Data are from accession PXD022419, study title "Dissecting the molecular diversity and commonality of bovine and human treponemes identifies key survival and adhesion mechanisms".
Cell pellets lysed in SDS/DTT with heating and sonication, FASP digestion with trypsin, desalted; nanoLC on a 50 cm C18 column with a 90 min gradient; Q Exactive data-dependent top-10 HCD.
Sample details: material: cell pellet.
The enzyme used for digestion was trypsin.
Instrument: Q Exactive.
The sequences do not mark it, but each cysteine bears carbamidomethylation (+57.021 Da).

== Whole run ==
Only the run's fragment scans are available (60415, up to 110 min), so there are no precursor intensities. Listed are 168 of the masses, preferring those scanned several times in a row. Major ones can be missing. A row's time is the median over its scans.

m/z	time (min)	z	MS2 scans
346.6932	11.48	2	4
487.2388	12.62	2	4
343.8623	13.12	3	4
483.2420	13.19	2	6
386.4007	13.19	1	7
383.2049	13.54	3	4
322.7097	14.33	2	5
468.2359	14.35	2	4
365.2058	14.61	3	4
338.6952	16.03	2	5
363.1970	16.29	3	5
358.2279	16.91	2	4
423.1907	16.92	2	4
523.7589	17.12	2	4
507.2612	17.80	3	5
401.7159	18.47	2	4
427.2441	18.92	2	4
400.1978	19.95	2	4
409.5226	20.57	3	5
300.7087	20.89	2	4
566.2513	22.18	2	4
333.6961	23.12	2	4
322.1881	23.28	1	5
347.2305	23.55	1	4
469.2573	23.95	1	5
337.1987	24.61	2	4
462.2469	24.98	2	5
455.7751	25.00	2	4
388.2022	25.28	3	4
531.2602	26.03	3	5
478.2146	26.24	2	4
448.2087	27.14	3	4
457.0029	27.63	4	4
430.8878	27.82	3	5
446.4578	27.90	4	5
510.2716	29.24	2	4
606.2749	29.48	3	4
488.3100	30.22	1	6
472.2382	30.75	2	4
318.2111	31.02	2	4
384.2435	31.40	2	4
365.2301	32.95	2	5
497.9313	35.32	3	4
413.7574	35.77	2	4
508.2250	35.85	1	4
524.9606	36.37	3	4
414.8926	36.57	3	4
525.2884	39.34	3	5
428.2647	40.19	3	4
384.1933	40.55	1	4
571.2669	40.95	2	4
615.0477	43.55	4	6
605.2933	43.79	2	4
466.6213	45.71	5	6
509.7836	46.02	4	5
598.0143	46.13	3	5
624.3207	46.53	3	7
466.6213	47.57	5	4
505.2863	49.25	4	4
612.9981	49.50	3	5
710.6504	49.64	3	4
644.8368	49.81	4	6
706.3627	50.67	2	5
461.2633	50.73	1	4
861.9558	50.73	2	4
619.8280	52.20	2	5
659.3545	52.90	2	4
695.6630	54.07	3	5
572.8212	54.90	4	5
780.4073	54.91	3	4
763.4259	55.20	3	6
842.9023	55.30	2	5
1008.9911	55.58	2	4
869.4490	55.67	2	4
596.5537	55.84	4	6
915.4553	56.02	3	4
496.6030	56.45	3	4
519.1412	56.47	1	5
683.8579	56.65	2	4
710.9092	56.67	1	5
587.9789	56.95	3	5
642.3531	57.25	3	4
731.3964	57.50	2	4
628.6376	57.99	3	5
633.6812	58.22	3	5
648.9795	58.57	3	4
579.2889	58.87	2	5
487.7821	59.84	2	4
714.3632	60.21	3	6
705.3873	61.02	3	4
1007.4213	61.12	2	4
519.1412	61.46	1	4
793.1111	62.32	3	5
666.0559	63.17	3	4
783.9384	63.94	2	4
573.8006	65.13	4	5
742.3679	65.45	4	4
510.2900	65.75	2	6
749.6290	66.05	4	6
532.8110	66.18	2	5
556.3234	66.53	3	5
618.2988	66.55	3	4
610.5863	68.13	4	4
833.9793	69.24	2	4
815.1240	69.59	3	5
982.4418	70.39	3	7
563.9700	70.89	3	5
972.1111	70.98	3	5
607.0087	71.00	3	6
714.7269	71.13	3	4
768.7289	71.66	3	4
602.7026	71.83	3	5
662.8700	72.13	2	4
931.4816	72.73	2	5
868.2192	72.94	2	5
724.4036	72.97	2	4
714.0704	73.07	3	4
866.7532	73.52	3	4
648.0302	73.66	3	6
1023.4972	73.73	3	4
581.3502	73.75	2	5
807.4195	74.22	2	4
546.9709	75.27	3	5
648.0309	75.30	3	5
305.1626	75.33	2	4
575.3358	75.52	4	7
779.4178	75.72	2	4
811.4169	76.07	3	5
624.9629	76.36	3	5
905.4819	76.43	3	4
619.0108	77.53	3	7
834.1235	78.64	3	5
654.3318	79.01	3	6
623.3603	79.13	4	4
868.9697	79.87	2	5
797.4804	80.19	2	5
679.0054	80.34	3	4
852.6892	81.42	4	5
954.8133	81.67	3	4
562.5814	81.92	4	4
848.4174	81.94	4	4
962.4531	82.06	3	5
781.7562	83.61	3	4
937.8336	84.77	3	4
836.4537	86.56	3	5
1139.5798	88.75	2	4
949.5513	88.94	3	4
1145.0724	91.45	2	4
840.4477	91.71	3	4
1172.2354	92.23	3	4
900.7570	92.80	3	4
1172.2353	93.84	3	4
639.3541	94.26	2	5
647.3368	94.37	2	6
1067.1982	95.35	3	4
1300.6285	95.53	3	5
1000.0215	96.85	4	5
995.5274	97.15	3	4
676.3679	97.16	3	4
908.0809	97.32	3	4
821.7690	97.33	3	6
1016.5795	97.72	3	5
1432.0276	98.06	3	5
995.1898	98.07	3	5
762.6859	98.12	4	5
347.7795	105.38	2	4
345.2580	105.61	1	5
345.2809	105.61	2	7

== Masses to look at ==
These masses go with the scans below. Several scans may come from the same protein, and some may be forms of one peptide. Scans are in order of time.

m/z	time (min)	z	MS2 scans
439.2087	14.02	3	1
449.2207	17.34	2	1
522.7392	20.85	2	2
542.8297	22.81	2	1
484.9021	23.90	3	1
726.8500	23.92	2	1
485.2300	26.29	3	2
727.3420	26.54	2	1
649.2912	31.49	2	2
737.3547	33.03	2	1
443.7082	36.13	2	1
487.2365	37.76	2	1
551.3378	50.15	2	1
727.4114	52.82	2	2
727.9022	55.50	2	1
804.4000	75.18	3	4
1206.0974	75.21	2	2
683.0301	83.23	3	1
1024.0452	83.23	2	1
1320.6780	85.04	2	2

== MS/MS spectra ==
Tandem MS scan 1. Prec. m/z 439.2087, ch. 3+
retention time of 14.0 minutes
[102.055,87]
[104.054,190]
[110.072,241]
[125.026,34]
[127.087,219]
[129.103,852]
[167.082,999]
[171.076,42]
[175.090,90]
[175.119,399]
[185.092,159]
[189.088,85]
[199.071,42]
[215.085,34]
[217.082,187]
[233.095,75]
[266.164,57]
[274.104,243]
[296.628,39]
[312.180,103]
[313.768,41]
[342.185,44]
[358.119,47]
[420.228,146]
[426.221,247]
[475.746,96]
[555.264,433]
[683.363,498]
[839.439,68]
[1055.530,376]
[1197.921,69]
Peak labels: {"a1": 102.055, "immonium M": 104.054, "immonium H": 110.072, "y1": 175.119, "int SE-CO": 189.088, "int SE-H2O": 199.071, "int SE": 217.082, "a2": 233.095, "int SEG": 274.104, "y2": 312.180, "y5++": 342.185, "y7++": 420.228, "y3": 426.221, "y8-H2O++": 475.746, "y4": 555.264, "y5": 683.363, "y7": 839.439, "y9": 1055.530}
Assignment: EMSEGVKENHR - near certain
Source protein: Signal peptide peptidase SppA (sppA, A0A0B7GW95, Treponema phagedenis)

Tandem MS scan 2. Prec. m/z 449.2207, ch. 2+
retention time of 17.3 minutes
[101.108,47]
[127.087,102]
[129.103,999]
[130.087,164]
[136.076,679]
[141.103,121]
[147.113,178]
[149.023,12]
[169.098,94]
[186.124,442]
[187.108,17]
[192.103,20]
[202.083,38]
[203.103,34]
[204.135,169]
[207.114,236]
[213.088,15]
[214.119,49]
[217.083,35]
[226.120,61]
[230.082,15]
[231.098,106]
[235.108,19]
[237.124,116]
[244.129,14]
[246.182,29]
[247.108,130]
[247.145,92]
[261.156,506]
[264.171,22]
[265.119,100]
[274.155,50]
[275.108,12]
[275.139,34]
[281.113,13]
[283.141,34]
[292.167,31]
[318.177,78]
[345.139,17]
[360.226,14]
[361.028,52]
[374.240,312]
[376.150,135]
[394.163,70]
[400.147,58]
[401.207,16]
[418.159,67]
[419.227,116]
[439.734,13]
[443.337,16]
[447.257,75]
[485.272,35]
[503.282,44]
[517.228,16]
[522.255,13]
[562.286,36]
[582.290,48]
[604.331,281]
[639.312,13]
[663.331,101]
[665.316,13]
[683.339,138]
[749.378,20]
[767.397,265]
Peak labels: {"immonium K": 101.108, "y1-H2O": 129.103, "y1-NH3": 130.087, "immonium Y": 136.076, "y1": 147.113, "a2": 207.114, "b2": 235.108, "y2": 246.182, "y3": 360.226, "int TDSN": 418.159, "y4": 447.257, "y5": 562.286, "y6": 663.331}
Assignment: AYTDSNVK - near certain
Source protein: NAD nucleotidase (nadN, A0AAE6ISJ6, Treponema phagedenis)
Probable second peptide in the scan: KYTEIGGK [z=2] - y2 204.135, y3 261.156, b2 292.167, y4 374.240, y5 503.282, b4 522.255, y6 604.331, y7 767.397

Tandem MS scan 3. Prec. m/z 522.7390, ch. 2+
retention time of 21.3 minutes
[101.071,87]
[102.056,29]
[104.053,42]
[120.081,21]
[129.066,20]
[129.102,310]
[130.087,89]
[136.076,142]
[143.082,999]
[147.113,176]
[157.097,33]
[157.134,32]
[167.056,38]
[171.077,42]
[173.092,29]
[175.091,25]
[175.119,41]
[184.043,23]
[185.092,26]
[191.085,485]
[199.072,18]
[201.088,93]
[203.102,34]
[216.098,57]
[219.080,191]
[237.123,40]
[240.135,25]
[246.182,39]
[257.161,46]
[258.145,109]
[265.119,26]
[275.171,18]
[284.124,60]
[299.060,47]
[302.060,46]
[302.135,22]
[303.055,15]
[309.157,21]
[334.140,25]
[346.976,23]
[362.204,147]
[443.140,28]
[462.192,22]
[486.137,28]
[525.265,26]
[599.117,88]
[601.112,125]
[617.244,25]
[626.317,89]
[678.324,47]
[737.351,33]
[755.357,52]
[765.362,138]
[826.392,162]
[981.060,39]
Peak labels: {"immonium Q": 101.071, "immonium E": 102.056, "immonium M": 104.053, "y1-H2O": 129.102, "y1-NH3": 130.087, "immonium Y": 136.076, "y1": 147.113, "a2": 191.085, "b2": 219.080, "y2-H2O": 257.161, "y2-NH3": 258.145, "y2": 275.171, "int AET-H2O": 284.124, "int AET": 302.135, "y3": 362.204, "y4": 525.265, "y5": 626.317, "y6-H2O": 737.351, "y6": 755.357, "y7": 826.392}
Assignment: SMAETYSQK - near certain
Source protein: Signal peptide peptidase SppA (sppA, A0A0B7GW95, Treponema phagedenis)

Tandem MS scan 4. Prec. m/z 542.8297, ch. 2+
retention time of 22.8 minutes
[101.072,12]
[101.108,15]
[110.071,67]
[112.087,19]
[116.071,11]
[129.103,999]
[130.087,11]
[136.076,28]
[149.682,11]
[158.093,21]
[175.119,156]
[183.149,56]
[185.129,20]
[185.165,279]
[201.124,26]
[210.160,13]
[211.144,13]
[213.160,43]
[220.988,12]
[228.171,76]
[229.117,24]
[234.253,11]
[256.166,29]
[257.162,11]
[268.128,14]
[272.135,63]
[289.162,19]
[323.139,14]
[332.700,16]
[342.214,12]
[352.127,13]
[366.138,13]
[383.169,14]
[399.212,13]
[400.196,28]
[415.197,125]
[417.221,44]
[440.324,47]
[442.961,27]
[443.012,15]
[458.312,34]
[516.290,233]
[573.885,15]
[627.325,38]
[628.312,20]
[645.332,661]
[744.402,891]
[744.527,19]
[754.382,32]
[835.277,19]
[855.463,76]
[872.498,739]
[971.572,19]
Peak labels: {"immonium Q": 101.072, "immonium K": 101.108, "immonium R-NH3": 112.087, "y1-NH3": 158.093, "y1": 175.119, "a2": 185.165, "int VE-CO": 201.124, "b2": 213.160, "int VK": 228.171, "int VE": 229.117, "y2-NH3": 272.135, "y2": 289.162, "y3-H2O": 399.212, "y3-NH3": 400.196, "y3": 417.221, "b4": 440.324, "y4": 516.290, "y5-H2O": 627.325, "y5-NH3": 628.312, "y5": 645.332, "y6": 744.402, "y7-NH3": 855.463, "y7": 872.498, "y8": 971.572}
Assignment: LVKVEVQNR - near certain
Source protein: NAD nucleotidase (nadN, A0AAE6ISJ6, Treponema phagedenis)

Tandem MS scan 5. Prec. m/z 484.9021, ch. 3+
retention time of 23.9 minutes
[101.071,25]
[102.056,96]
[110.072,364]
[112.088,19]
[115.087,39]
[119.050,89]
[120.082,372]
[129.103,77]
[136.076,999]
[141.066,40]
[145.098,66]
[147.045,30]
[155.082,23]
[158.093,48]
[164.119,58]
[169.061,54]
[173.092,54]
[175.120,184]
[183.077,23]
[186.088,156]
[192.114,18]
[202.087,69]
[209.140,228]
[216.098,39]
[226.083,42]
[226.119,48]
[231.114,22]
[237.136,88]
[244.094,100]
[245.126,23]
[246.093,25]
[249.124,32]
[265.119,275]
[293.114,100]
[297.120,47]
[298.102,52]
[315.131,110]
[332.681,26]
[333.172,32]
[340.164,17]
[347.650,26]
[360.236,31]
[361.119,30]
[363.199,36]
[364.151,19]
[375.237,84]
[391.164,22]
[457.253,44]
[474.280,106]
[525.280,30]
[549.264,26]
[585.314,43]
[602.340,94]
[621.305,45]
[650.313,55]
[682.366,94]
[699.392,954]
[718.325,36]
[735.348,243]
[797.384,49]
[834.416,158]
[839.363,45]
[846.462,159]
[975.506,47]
Peak labels: {"immonium Q": 101.071, "immonium E": 102.056, "immonium R-NH3": 112.088, "immonium F": 120.082, "immonium Y": 136.076, "y1-NH3": 158.093, "y1": 175.120, "int AN": 186.088, "int NE-CO": 216.098, "int NE-H2O": 226.083, "int PQ": 226.119, "int NE": 244.094, "a2": 265.119, "b2": 293.114, "int EAN-H2O": 297.120, "int EAN": 315.131, "int PQN": 340.164, "y3": 360.236, "b3": 364.151, "int NEF": 391.164, "y4-NH3": 457.253, "y4": 474.280, "int PQNGK": 525.280, "y5-NH3": 585.314, "y5": 602.340, "y6-NH3": 682.366, "y6": 699.392, "y7": 846.462, "y8": 975.506}
Assignment: YEANEFPQNGKR - near certain
Source protein: NAD nucleotidase (nadN, A0AAE6ISJ6, Treponema phagedenis)

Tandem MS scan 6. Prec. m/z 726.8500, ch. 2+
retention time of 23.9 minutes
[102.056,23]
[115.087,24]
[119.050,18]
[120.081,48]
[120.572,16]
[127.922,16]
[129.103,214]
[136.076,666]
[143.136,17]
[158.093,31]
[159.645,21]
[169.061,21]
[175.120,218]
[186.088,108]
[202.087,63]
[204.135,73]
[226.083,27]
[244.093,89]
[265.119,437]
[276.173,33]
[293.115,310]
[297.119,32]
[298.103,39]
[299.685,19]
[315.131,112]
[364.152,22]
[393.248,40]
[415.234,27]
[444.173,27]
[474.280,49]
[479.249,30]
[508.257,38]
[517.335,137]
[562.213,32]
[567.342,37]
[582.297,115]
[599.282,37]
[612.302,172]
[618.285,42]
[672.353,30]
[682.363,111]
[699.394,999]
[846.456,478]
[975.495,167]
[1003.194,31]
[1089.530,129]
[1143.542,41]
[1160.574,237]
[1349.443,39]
Same neutral mass as scan 5, in a different charge state and at about the same time. Shared peaks include scan 5's b2, b3, y1, y4, y6, y7 and y8.
Peak labels: {"immonium E": 102.056, "immonium F": 120.081, "immonium Y": 136.076, "y1-NH3": 158.093, "y1": 175.120, "int AN": 186.088, "int NE-H2O": 226.083, "int NE": 244.093, "a2": 265.119, "b2": 293.115, "int EAN-H2O": 297.119, "int EAN": 315.131, "b3": 364.152, "int EANE": 444.173, "y4": 474.280, "y8-H2O++": 479.249, "y6-NH3": 682.363, "y6": 699.394, "y7": 846.456, "y8": 975.495, "y9": 1089.530, "y10-NH3": 1143.542, "y10": 1160.574}
Assignment: YEANEFPQNGKR - near certain
Source protein: NAD nucleotidase (nadN, A0AAE6ISJ6, Treponema phagedenis)

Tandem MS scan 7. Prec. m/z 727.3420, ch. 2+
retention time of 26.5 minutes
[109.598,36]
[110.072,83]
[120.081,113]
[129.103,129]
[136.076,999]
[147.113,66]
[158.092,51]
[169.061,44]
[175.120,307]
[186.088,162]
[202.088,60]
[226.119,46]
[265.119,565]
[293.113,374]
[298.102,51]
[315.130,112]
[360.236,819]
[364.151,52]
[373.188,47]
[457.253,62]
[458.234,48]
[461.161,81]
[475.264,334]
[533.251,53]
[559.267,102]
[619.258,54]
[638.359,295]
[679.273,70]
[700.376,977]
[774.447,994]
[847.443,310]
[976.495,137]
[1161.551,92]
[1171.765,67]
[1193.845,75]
Relative to scan 6, this peptide measures about 0.98 Da heavier. Recurring here: scan 6's b2, b3 and y1. Moved by the same mass: scan 6's y4 to 475.264, y6 to 700.376, y7 to 847.443, y8 to 976.495.
Peak labels: {"immonium F": 120.081, "immonium Y": 136.076, "y1-NH3": 158.092, "y1": 175.120, "int AN": 186.088, "int PQ": 226.119, "a2": 265.119, "b2": 293.113, "int EAN": 315.130, "y3": 360.236, "b3": 364.151, "int FPQ": 373.188, "y4-H2O": 457.253, "y4-NH3": 458.234, "y4": 475.264, "y6": 700.376, "y7": 847.443, "y8": 976.495}
Assignment: YEANEFPQN(+0.98)GKR - near certain
Source protein: NAD nucleotidase (nadN, A0AAE6ISJ6, Treponema phagedenis)

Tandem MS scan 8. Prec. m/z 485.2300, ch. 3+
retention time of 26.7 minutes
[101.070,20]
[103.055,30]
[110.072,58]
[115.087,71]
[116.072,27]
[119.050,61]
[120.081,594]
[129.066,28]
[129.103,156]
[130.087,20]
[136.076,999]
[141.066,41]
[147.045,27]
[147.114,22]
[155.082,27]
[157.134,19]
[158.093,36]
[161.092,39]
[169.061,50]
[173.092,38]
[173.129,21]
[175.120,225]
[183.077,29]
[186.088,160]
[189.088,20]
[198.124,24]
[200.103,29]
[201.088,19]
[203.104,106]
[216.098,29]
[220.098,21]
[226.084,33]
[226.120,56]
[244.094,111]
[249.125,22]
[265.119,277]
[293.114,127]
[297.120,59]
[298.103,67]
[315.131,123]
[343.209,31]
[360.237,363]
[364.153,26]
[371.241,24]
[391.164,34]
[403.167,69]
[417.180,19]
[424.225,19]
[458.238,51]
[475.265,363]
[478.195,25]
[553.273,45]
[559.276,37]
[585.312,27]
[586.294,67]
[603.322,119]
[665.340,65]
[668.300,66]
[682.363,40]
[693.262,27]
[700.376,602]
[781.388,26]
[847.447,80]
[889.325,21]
The same neutral mass as scan 7, in a different charge state and at about the same time. Shared peaks include that scan's b2, b3, y1, y3, y4, y6 and y7.
Peak labels: {"immonium Q": 101.070, "immonium F": 120.081, "immonium Y": 136.076, "y1-NH3": 158.093, "int EA-CO": 173.092, "y1": 175.120, "int EA-H2O": 183.077, "int AN": 186.088, "int PQ-CO": 198.124, "int EA": 201.088, "int NE-CO": 216.098, "int NE-H2O": 226.084, "int PQ": 226.120, "int NE": 244.094, "a2": 265.119, "b2": 293.114, "int EAN-H2O": 297.120, "int EAN": 315.131, "y3-NH3": 343.209, "y3": 360.237, "b3": 364.153, "int NEF": 391.164, "y7++": 424.225, "y4-NH3": 458.238, "y4": 475.265, "b4": 478.195, "y5-NH3": 586.294, "y5": 603.322, "y6": 700.376, "y7": 847.447}
Assignment: YEANEFPQN(+0.98)GKR - near certain
Source protein: NAD nucleotidase (nadN, A0AAE6ISJ6, Treponema phagedenis)

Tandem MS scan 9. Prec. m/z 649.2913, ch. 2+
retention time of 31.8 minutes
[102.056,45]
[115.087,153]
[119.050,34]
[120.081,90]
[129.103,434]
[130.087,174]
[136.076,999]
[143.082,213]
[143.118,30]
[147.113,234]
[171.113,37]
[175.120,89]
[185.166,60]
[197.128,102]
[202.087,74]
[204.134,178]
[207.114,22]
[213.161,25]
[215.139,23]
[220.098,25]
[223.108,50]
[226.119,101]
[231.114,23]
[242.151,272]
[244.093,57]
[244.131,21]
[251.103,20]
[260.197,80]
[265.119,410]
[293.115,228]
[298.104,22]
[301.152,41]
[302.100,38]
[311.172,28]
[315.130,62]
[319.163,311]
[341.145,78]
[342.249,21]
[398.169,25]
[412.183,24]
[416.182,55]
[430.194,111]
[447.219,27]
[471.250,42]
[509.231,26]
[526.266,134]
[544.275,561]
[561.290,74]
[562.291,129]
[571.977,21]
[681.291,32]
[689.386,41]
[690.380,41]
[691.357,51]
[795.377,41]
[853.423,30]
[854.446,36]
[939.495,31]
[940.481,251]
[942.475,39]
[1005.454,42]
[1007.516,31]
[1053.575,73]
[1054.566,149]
Relative to scan 8, this peptide measures about 156.10 Da lighter. The peaks in common include that scan's b2. Shifted by that mass: scan 8's y3 to 204.134 (y2 here), y4 to 319.163 (y3 here), y5 to 447.219 (y4 here), y6 to 544.275 (y5 here).
Peak labels: {"immonium E": 102.056, "immonium F": 120.081, "y1-H2O": 129.103, "y1-NH3": 130.087, "immonium Y": 136.076, "y1": 147.113, "y2": 204.134, "int PQ": 226.119, "int NE": 244.093, "a2": 265.119, "b2": 293.115, "y3-H2O": 301.152, "int EAN": 315.130, "y3": 319.163, "int PQN(+0.98)": 341.145, "int PQN(+0.98)G": 398.169, "y4-NH3": 430.194, "y4": 447.219, "y5": 544.275, "y9": 1005.454}
Assignment: YEANEFPQN(+0.98)GK - near certain
Source protein: NAD nucleotidase (nadN, A0AAE6ISJ6, Treponema phagedenis)

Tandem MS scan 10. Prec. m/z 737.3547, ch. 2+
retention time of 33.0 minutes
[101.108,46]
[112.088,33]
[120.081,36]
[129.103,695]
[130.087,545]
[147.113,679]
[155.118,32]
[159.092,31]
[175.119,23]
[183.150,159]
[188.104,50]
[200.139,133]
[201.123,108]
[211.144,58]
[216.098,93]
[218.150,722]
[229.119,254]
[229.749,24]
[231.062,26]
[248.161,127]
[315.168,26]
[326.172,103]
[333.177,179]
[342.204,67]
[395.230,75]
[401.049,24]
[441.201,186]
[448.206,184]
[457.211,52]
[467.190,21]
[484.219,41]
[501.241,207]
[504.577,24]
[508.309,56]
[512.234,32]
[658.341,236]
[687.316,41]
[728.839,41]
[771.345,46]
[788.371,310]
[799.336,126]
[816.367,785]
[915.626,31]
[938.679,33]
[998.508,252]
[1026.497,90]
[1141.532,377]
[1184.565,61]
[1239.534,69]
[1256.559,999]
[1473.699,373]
Peak labels: {"immonium K": 101.108, "immonium R-NH3": 112.088, "y1-H2O": 129.103, "y1-NH3": 130.087, "y1": 147.113, "immonium W": 159.092, "int PI-CO": 183.150, "a2": 188.104, "y2-H2O": 200.139, "y2-NH3": 201.123, "int PI": 211.144, "b2": 216.098, "y2": 218.150, "int ID": 229.119, "int DD": 231.062, "y3-H2O": 315.168, "int PID": 326.172, "y3": 333.177, "int PIDD": 441.201, "y4": 448.206, "b7++": 457.211, "b4-NH3": 484.219, "b4": 501.241, "int PIDDA": 512.234, "y6": 658.341, "b5": 687.316, "p-NH3++": 728.839, "a6": 788.371, "b6-NH3": 799.336, "b6": 816.367, "a8": 998.508, "b8": 1026.497, "b9": 1141.532, "b10-NH3": 1239.534, "b10": 1256.559, "p": 1473.699}
Assignment: NTERWEPIDDAK - near certain
Source protein: NAD nucleotidase (nadN, A0AAE6ISJ6, Treponema phagedenis)

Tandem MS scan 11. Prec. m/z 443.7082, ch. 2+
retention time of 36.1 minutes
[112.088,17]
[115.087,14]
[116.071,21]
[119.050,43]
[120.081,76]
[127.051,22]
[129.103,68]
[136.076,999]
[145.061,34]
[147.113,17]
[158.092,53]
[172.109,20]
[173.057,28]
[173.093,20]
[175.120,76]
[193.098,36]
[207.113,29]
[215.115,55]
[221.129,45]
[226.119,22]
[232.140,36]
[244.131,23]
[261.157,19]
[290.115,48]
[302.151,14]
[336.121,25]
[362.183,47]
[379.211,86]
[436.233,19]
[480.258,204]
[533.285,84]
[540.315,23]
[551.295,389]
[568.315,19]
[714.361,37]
Peak labels: {"immonium R-NH3": 112.088, "immonium F": 120.081, "immonium Y": 136.076, "a2": 145.061, "y1-NH3": 158.092, "b2": 173.057, "int AT": 173.093, "y1": 175.120, "y2-NH3": 215.115, "y2": 232.140, "b3": 336.121, "y3-NH3": 362.183, "y3": 379.211, "y4": 480.258, "y5-H2O": 533.285, "y5": 551.295, "y6": 714.361}
Assignment: DGYATFGR - near certain
Source protein: NAD nucleotidase (nadN, A0AAE6ISJ6, Treponema phagedenis)

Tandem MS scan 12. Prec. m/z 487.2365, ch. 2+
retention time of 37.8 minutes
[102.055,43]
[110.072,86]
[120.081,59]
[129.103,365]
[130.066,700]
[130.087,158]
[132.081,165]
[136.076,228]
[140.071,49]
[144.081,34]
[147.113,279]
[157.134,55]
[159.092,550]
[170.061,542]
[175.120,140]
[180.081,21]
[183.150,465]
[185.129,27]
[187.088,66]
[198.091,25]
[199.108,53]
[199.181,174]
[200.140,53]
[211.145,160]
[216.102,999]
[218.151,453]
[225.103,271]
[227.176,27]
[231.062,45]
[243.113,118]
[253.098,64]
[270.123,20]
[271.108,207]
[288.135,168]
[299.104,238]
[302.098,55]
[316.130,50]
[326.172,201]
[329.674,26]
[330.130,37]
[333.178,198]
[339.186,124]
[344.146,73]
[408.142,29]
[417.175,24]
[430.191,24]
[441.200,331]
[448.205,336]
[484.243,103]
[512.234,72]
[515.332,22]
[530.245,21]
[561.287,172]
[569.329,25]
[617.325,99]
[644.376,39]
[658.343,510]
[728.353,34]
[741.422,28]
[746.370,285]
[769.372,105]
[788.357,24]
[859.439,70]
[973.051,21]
Relative to scan 10, this peptide measures about 500.24 Da lighter. Shared peaks include scan 10's y1, y2, y3, y4 and y6. Moved by the same mass: that scan's b6 to 316.130 (b2 here).
Peak labels: {"immonium E": 102.055, "y1-H2O": 129.103, "y1-NH3": 130.087, "y1": 147.113, "immonium W": 159.092, "y2-H2O": 200.140, "y2": 218.151, "a2": 288.135, "int DDA": 302.098, "b2": 316.130, "int PID": 326.172, "y6++": 329.674, "y3": 333.178, "int IDD": 344.146, "y4-H2O": 430.191, "int PIDD": 441.200, "y4": 448.205, "int PIDDA": 512.234, "y5": 561.287, "y6": 658.343, "y7-H2O": 769.372}
Assignment: WEPIDDAK - near certain
Source protein: NAD nucleotidase (nadN, A0AAE6ISJ6, Treponema phagedenis)

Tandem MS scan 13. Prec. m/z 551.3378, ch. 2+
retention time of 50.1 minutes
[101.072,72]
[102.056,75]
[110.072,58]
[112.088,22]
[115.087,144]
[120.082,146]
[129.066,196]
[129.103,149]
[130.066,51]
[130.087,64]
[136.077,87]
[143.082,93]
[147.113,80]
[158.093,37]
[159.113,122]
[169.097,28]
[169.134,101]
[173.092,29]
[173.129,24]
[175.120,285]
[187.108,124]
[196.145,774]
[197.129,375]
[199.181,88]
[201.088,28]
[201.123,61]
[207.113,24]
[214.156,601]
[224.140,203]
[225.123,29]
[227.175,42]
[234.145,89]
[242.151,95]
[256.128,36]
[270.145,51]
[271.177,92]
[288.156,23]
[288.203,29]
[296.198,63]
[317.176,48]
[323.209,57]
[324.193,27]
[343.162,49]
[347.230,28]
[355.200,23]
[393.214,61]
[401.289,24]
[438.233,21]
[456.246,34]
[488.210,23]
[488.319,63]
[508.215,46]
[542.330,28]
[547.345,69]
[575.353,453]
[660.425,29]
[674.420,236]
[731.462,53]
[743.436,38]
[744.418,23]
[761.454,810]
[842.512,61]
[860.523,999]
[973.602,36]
Peak labels: {"a1": 101.072, "immonium R-NH3": 112.088, "y1-NH3": 158.093, "int VS-CO": 159.113, "int VS-H2O": 169.097, "int SI-CO": 173.129, "y1": 175.120, "int VS": 187.108, "int II-CO": 199.181, "int SI": 201.123, "a2": 214.156, "b2-H2O": 224.140, "b2-NH3": 225.123, "int II": 227.175, "b2": 242.151, "int SSI-H2O": 270.145, "y2-NH3": 271.177, "int SSI": 288.156, "y2": 288.203, "b3-H2O": 323.209, "b3-NH3": 324.193, "y3": 401.289, "y4": 488.319, "p-H2O++": 542.330, "y5": 575.353, "y6": 674.420, "y7-H2O": 743.436, "y7": 761.454, "y8-H2O": 842.512, "y8": 860.523, "y9": 973.602}
Assignment: QIVSVSSIIR - near certain
Source protein: Signal peptide peptidase SppA (sppA, A0A0B7GW95, Treponema phagedenis)

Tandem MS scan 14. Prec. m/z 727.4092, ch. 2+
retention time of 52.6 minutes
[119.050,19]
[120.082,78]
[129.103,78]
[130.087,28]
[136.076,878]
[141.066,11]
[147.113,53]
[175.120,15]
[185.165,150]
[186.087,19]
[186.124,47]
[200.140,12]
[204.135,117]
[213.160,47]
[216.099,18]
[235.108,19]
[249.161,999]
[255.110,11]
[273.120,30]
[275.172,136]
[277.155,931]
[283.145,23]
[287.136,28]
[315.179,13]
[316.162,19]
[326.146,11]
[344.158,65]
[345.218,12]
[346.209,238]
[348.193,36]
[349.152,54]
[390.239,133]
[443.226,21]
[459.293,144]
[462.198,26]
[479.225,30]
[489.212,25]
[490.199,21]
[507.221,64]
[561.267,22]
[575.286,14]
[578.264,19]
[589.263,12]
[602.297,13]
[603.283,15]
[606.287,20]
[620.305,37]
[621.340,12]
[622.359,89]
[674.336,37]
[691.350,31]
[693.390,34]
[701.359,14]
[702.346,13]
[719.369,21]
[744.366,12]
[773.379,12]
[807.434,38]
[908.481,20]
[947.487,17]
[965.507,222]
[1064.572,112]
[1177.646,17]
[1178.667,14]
Peak labels: {"y1-H2O": 129.103, "y1-NH3": 130.087, "immonium Y": 136.076, "y1": 147.113, "int LV-CO": 185.165, "int NA": 186.087, "y2-H2O": 186.124, "y2": 204.135, "int LV": 213.160, "int TN": 216.099, "int AY": 235.108, "a2": 249.161, "int GTN-H2O": 255.110, "int GTN": 273.120, "y3": 275.172, "b2": 277.155, "int TNA": 287.136, "int GTNA": 344.158, "y4": 346.209, "int AYI": 348.193, "int NAY": 349.152, "b3": 390.239, "y5": 459.293, "y6": 622.359, "y7": 693.390, "y8": 807.434, "y9": 908.481, "y10-H2O": 947.487, "y10": 965.507, "y11": 1064.572, "y12": 1177.646}
Assignment: IYLVGTNAYIAAGK - near certain
Source protein: NAD nucleotidase (nadN, A0AAE6ISJ6, Treponema phagedenis)

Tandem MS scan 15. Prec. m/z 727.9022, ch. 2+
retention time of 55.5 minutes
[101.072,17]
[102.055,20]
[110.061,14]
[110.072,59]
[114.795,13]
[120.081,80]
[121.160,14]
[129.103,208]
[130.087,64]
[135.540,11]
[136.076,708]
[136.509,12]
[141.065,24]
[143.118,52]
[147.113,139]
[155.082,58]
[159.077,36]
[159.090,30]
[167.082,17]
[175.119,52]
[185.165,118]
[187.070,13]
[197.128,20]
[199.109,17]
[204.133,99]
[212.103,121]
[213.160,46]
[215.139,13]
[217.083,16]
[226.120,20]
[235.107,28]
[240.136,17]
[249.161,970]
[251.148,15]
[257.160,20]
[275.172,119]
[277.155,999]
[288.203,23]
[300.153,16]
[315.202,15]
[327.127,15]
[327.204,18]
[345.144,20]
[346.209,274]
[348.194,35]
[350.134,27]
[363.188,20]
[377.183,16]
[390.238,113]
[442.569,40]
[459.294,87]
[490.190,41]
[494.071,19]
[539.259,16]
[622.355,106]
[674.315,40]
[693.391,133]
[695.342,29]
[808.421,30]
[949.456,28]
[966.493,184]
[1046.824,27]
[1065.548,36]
Against scan 14, this peptide measures about 0.99 Da heavier. The peaks in common include that scan's b3, y1, y2, y3, y4, y5, y6 and y7. Moved by the same mass: scan 14's y8 to 808.421, y10 to 966.493, y11 to 1065.548.
Peak labels: {"y1-H2O": 129.103, "y1-NH3": 130.087, "immonium Y": 136.076, "int GT-H2O": 141.065, "y1": 147.113, "int GT": 159.077, "int LV-CO": 185.165, "int N(+0.98)A": 187.070, "y2": 204.133, "int LV": 213.160, "int TN(+0.98)": 217.083, "int AY": 235.107, "a2": 249.161, "y3-H2O": 257.160, "y3": 275.172, "b2": 277.155, "int GTN(+0.98)A": 345.144, "y4": 346.209, "int AYI": 348.194, "int N(+0.98)AY": 350.134, "b3": 390.238, "y5": 459.294, "y6": 622.355, "y7": 693.391, "y8": 808.421, "y10-NH3": 949.456, "y10": 966.493, "y11": 1065.548}
Assignment: IYLVGTN(+0.98)AYIAAGK - near certain
Source protein: NAD nucleotidase (nadN, A0AAE6ISJ6, Treponema phagedenis)

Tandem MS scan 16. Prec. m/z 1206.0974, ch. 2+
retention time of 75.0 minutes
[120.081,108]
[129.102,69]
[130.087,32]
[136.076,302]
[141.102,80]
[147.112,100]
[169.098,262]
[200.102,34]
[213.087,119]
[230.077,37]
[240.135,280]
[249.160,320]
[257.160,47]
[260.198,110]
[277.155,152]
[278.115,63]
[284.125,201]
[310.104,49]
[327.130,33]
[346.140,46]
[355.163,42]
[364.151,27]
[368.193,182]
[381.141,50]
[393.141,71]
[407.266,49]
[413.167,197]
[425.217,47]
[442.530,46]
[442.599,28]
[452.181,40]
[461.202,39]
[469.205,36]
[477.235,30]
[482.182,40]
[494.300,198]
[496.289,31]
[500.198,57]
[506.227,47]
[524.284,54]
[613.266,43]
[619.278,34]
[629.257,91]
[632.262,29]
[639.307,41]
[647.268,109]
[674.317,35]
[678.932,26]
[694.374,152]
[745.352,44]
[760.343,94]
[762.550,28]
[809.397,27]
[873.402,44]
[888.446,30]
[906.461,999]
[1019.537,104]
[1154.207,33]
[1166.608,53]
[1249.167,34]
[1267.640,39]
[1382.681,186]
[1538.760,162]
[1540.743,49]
Peak labels: {"immonium F": 120.081, "y1-H2O": 129.102, "y1-NH3": 130.087, "immonium Y": 136.076, "int PA-CO": 141.102, "y1": 147.112, "int PA": 169.098, "int AQ": 200.102, "int DP": 213.087, "int ND": 230.077, "int PAA": 240.135, "a2": 249.160, "y2": 260.198, "b2": 277.155, "int YN": 278.115, "int DPA": 284.125, "int NDP": 327.130, "int DTF-H2O": 346.140, "int DPAA": 355.163, "int DTF": 364.151, "int PAAQ": 368.193, "int YND": 393.141, "y3": 407.266, "int PDAE": 413.167, "int DTFL": 477.235, "y4": 494.300, "int PDAES": 500.198, "b4": 506.227, "int PAAQGV": 524.284, "int PDAESF": 647.268, "b6": 674.317, "y6": 694.374, "b7": 745.352, "y7": 809.397, "b8": 873.402, "y8-H2O": 888.446, "y8": 906.461, "y9": 1019.537, "y10": 1166.608, "y11": 1267.640, "y12": 1382.681, "y14": 1538.760}
Assignment: LYNDPAAQGVDTFLPDAESFIK - near certain
Source protein: NAD nucleotidase (nadN, A0AAE6ISJ6, Treponema phagedenis)

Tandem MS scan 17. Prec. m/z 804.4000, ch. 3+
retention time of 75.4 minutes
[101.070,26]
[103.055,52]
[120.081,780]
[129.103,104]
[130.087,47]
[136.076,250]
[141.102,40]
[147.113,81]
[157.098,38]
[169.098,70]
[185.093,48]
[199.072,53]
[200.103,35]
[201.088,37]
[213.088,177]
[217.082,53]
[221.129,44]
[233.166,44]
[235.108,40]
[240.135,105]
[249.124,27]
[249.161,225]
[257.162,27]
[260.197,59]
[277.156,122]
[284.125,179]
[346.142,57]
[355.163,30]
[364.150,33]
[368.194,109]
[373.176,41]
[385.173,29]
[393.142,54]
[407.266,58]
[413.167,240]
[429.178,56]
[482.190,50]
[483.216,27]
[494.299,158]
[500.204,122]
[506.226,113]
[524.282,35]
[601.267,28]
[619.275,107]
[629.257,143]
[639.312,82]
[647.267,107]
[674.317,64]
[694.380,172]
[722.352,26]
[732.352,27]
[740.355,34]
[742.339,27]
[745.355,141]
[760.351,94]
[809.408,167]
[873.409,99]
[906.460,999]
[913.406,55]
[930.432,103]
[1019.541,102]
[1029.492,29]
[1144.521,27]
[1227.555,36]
Same neutral mass as scan 16, at another charge and at about the same time. The peaks in common include that scan's y1, y2, y3, y4, y6, y7, y8 and y9.
Peak labels: {"immonium Q": 101.070, "immonium F": 120.081, "y1-H2O": 129.103, "y1-NH3": 130.087, "immonium Y": 136.076, "int PA-CO": 141.102, "y1": 147.113, "int GV": 157.098, "int PA": 169.098, "int DP-CO": 185.093, "int DT-H2O": 199.072, "int AQ": 200.103, "int AE": 201.088, "int DP": 213.088, "int DT": 217.082, "int TF-CO": 221.129, "int SF": 235.108, "int PAA": 240.135, "int TF": 249.124, "a2": 249.161, "y2": 260.197, "b2": 277.156, "int DPA": 284.125, "int DTF-H2O": 346.142, "int DPAA": 355.163, "int DTF": 364.150, "int PAAQ": 368.194, "int YND": 393.142, "y3": 407.266, "int PDAE": 413.167, "y4": 494.299, "int PDAES": 500.204, "b4": 506.226, "int PAAQGV": 524.282, "int PDAESF": 647.267, "b6": 674.317, "y6": 694.380, "b7": 745.355, "y7": 809.408, "b8": 873.409, "y8": 906.460, "b9-NH3": 913.406, "b9": 930.432, "y9": 1019.541, "b11": 1144.521}
Assignment: LYNDPAAQGVDTFLPDAESFIK - near certain
Source protein: NAD nucleotidase (nadN, A0AAE6ISJ6, Treponema phagedenis)

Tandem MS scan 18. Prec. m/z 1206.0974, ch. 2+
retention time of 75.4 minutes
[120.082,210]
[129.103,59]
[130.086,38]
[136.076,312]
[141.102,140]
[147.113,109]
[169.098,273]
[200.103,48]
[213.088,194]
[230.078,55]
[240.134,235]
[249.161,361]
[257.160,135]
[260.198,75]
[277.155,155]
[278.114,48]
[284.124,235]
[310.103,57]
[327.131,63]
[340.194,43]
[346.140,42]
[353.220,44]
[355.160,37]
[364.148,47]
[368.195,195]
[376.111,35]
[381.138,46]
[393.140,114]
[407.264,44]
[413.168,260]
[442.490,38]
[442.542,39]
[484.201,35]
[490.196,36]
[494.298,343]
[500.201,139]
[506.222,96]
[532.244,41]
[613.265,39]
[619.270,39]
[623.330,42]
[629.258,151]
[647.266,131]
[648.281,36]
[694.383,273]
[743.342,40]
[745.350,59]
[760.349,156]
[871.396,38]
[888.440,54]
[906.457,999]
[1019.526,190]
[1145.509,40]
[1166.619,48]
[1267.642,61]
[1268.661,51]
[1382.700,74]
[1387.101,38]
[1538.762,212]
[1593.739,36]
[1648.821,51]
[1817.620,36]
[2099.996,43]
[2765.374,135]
Same precursor as scan 16 and at about the same time. Shared peaks include scan 16's y4, y6, y8, y9, y10, y11, y12 and y14.
Peak labels: {"immonium F": 120.082, "y1-H2O": 129.103, "y1-NH3": 130.086, "immonium Y": 136.076, "int PA-CO": 141.102, "y1": 147.113, "int PA": 169.098, "int AQ": 200.103, "int DP": 213.088, "int ND": 230.078, "int PAA": 240.134, "a2": 249.161, "y2": 260.198, "b2": 277.155, "int YN": 278.114, "int DPA": 284.124, "int NDP": 327.131, "int DTF-H2O": 346.140, "int DPAA": 355.160, "int DTF": 364.148, "int PAAQ": 368.195, "int YND": 393.140, "y3": 407.264, "int PDAE": 413.168, "int YNDP": 490.196, "y4": 494.298, "int PDAES": 500.201, "b4": 506.222, "y5": 623.330, "int PDAESF": 647.266, "y6": 694.383, "b7": 745.350, "y8-H2O": 888.440, "y8": 906.457, "y9": 1019.526, "y10": 1166.619, "y11": 1267.642, "y12": 1382.700, "y14": 1538.762, "y15-H2O": 1648.821}
Assignment: LYNDPAAQGVDTFLPDAESFIK - near certain
Source protein: NAD nucleotidase (nadN, A0AAE6ISJ6, Treponema phagedenis)

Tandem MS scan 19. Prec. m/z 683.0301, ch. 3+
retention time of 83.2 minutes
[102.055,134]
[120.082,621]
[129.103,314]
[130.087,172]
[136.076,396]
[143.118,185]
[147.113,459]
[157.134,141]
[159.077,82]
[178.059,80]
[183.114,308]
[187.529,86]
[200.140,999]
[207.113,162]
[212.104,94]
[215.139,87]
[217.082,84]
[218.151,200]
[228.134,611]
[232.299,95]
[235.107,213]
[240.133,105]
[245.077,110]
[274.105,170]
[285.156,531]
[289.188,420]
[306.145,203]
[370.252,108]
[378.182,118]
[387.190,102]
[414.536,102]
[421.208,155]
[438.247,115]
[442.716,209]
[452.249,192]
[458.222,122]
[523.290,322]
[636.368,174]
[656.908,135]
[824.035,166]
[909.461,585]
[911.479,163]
Peak labels: {"immonium E": 102.055, "y1-H2O": 129.103, "y1-NH3": 130.087, "immonium Y": 136.076, "y1": 147.113, "a2": 200.140, "int AY-CO": 207.113, "int DE-CO": 217.082, "y2": 218.151, "b2": 228.134, "int AY": 235.107, "int DE": 245.077, "int SDA": 274.105, "b3": 285.156, "y3": 289.188, "int AYA": 306.145, "int LSDA": 387.190, "y4": 452.249, "y5": 523.290, "y6": 636.368, "y9": 909.461, "b9": 911.479}
Assignment: NLGLVDELGNLSDAIAYAAK - near certain
Source protein: Signal peptide peptidase SppA (sppA, A0A0B7GW95, Treponema phagedenis)

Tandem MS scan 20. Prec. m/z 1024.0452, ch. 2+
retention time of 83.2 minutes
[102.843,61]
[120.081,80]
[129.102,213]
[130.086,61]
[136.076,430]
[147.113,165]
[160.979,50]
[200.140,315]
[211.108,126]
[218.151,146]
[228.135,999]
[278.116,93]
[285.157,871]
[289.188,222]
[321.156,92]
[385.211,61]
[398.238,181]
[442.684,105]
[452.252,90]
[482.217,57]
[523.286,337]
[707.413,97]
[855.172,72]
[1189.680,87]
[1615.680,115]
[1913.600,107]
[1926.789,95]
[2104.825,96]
The same neutral mass as scan 19, in a different charge state and at about the same time. Shared peaks include that scan's b2, b3, y1, y2, y3, y4 and y5.
Peak labels: {"y1-H2O": 129.102, "y1-NH3": 130.086, "immonium Y": 136.076, "y1": 147.113, "a2": 200.140, "b2-NH3": 211.108, "y2": 218.151, "b2": 228.135, "b3": 285.157, "y3": 289.188, "int GLVD": 385.211, "b4": 398.238, "y4": 452.252, "y5": 523.286, "y7": 707.413}
Assignment: NLGLVDELGNLSDAIAYAAK - very likely
Source protein: Signal peptide peptidase SppA (sppA, A0A0B7GW95, Treponema phagedenis)

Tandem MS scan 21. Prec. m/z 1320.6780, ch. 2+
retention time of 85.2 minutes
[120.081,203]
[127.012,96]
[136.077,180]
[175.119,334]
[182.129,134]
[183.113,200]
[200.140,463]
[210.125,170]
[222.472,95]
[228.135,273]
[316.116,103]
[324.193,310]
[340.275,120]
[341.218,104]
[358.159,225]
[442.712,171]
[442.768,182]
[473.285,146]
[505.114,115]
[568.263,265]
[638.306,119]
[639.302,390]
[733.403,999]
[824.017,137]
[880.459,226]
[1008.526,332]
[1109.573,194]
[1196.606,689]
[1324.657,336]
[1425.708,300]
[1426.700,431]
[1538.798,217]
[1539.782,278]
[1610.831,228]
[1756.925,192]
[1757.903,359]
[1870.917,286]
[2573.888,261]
Peak labels: {"immonium F": 120.081, "immonium Y": 136.077, "y1": 175.119, "a2": 200.140, "b2-H2O": 210.125, "b2": 228.135, "int EDA": 316.116, "b3-NH3": 324.193, "b3": 341.218, "int LED": 358.159, "y5": 473.285, "b5-NH3": 568.263, "b6-NH3": 639.302, "y7": 733.403, "y8": 880.459, "y10": 1008.526, "y11": 1109.573, "y12": 1196.606, "y13": 1324.657, "y14": 1425.708, "y14 isotope": 1426.700, "y15": 1538.798}
Assignment: QVLEDALDFALTQSTGAFPYGAGIR - near certain
Source protein: NAD nucleotidase (nadN, A0AAE6ISJ6, Treponema phagedenis)

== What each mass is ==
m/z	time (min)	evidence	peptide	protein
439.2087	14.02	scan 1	EMSEGVKENHR	sppA
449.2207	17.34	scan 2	AYTDSNVK	nadN
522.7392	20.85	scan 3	SMAETYSQK	sppA
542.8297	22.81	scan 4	LVKVEVQNR	nadN
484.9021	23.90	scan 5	YEANEFPQNGKR	nadN
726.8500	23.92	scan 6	YEANEFPQNGKR	nadN
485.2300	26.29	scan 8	YEANEFPQN(+0.98)GKR	nadN
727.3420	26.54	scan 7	YEANEFPQN(+0.98)GKR	nadN
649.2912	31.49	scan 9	YEANEFPQN(+0.98)GK	nadN
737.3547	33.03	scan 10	NTERWEPIDDAK	nadN
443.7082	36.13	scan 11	DGYATFGR	nadN
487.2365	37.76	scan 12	WEPIDDAK	nadN
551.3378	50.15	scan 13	QIVSVSSIIR	sppA
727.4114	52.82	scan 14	IYLVGTNAYIAAGK	nadN
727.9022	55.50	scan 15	IYLVGTN(+0.98)AYIAAGK	nadN
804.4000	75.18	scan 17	LYNDPAAQGVDTFLPDAESFIK	nadN
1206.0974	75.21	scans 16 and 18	LYNDPAAQGVDTFLPDAESFIK	nadN
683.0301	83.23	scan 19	NLGLVDELGNLSDAIAYAAK	sppA
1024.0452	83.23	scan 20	NLGLVDELGNLSDAIAYAAK	sppA
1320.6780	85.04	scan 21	QVLEDALDFALTQSTGAFPYGAGIR	nadN

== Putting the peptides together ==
- Scans 1, 3, 13, 19 and 20: 4 peptides of Signal peptide peptidase SppA (sppA, A0A0B7GW95, Treponema phagedenis). These scans cover residues 84-93, 201-220 and 513-532 of its 603 residues.
- Scans 2, 4, 5, 6, 7, 8, 9, 10, 11, 12, 14, 15, 16, 17, 18 and 21: 10 peptides of NAD nucleotidase (nadN, A0AAE6ISJ6, Treponema phagedenis). These scans cover residues 472-573 and 583-590 of its 595 residues.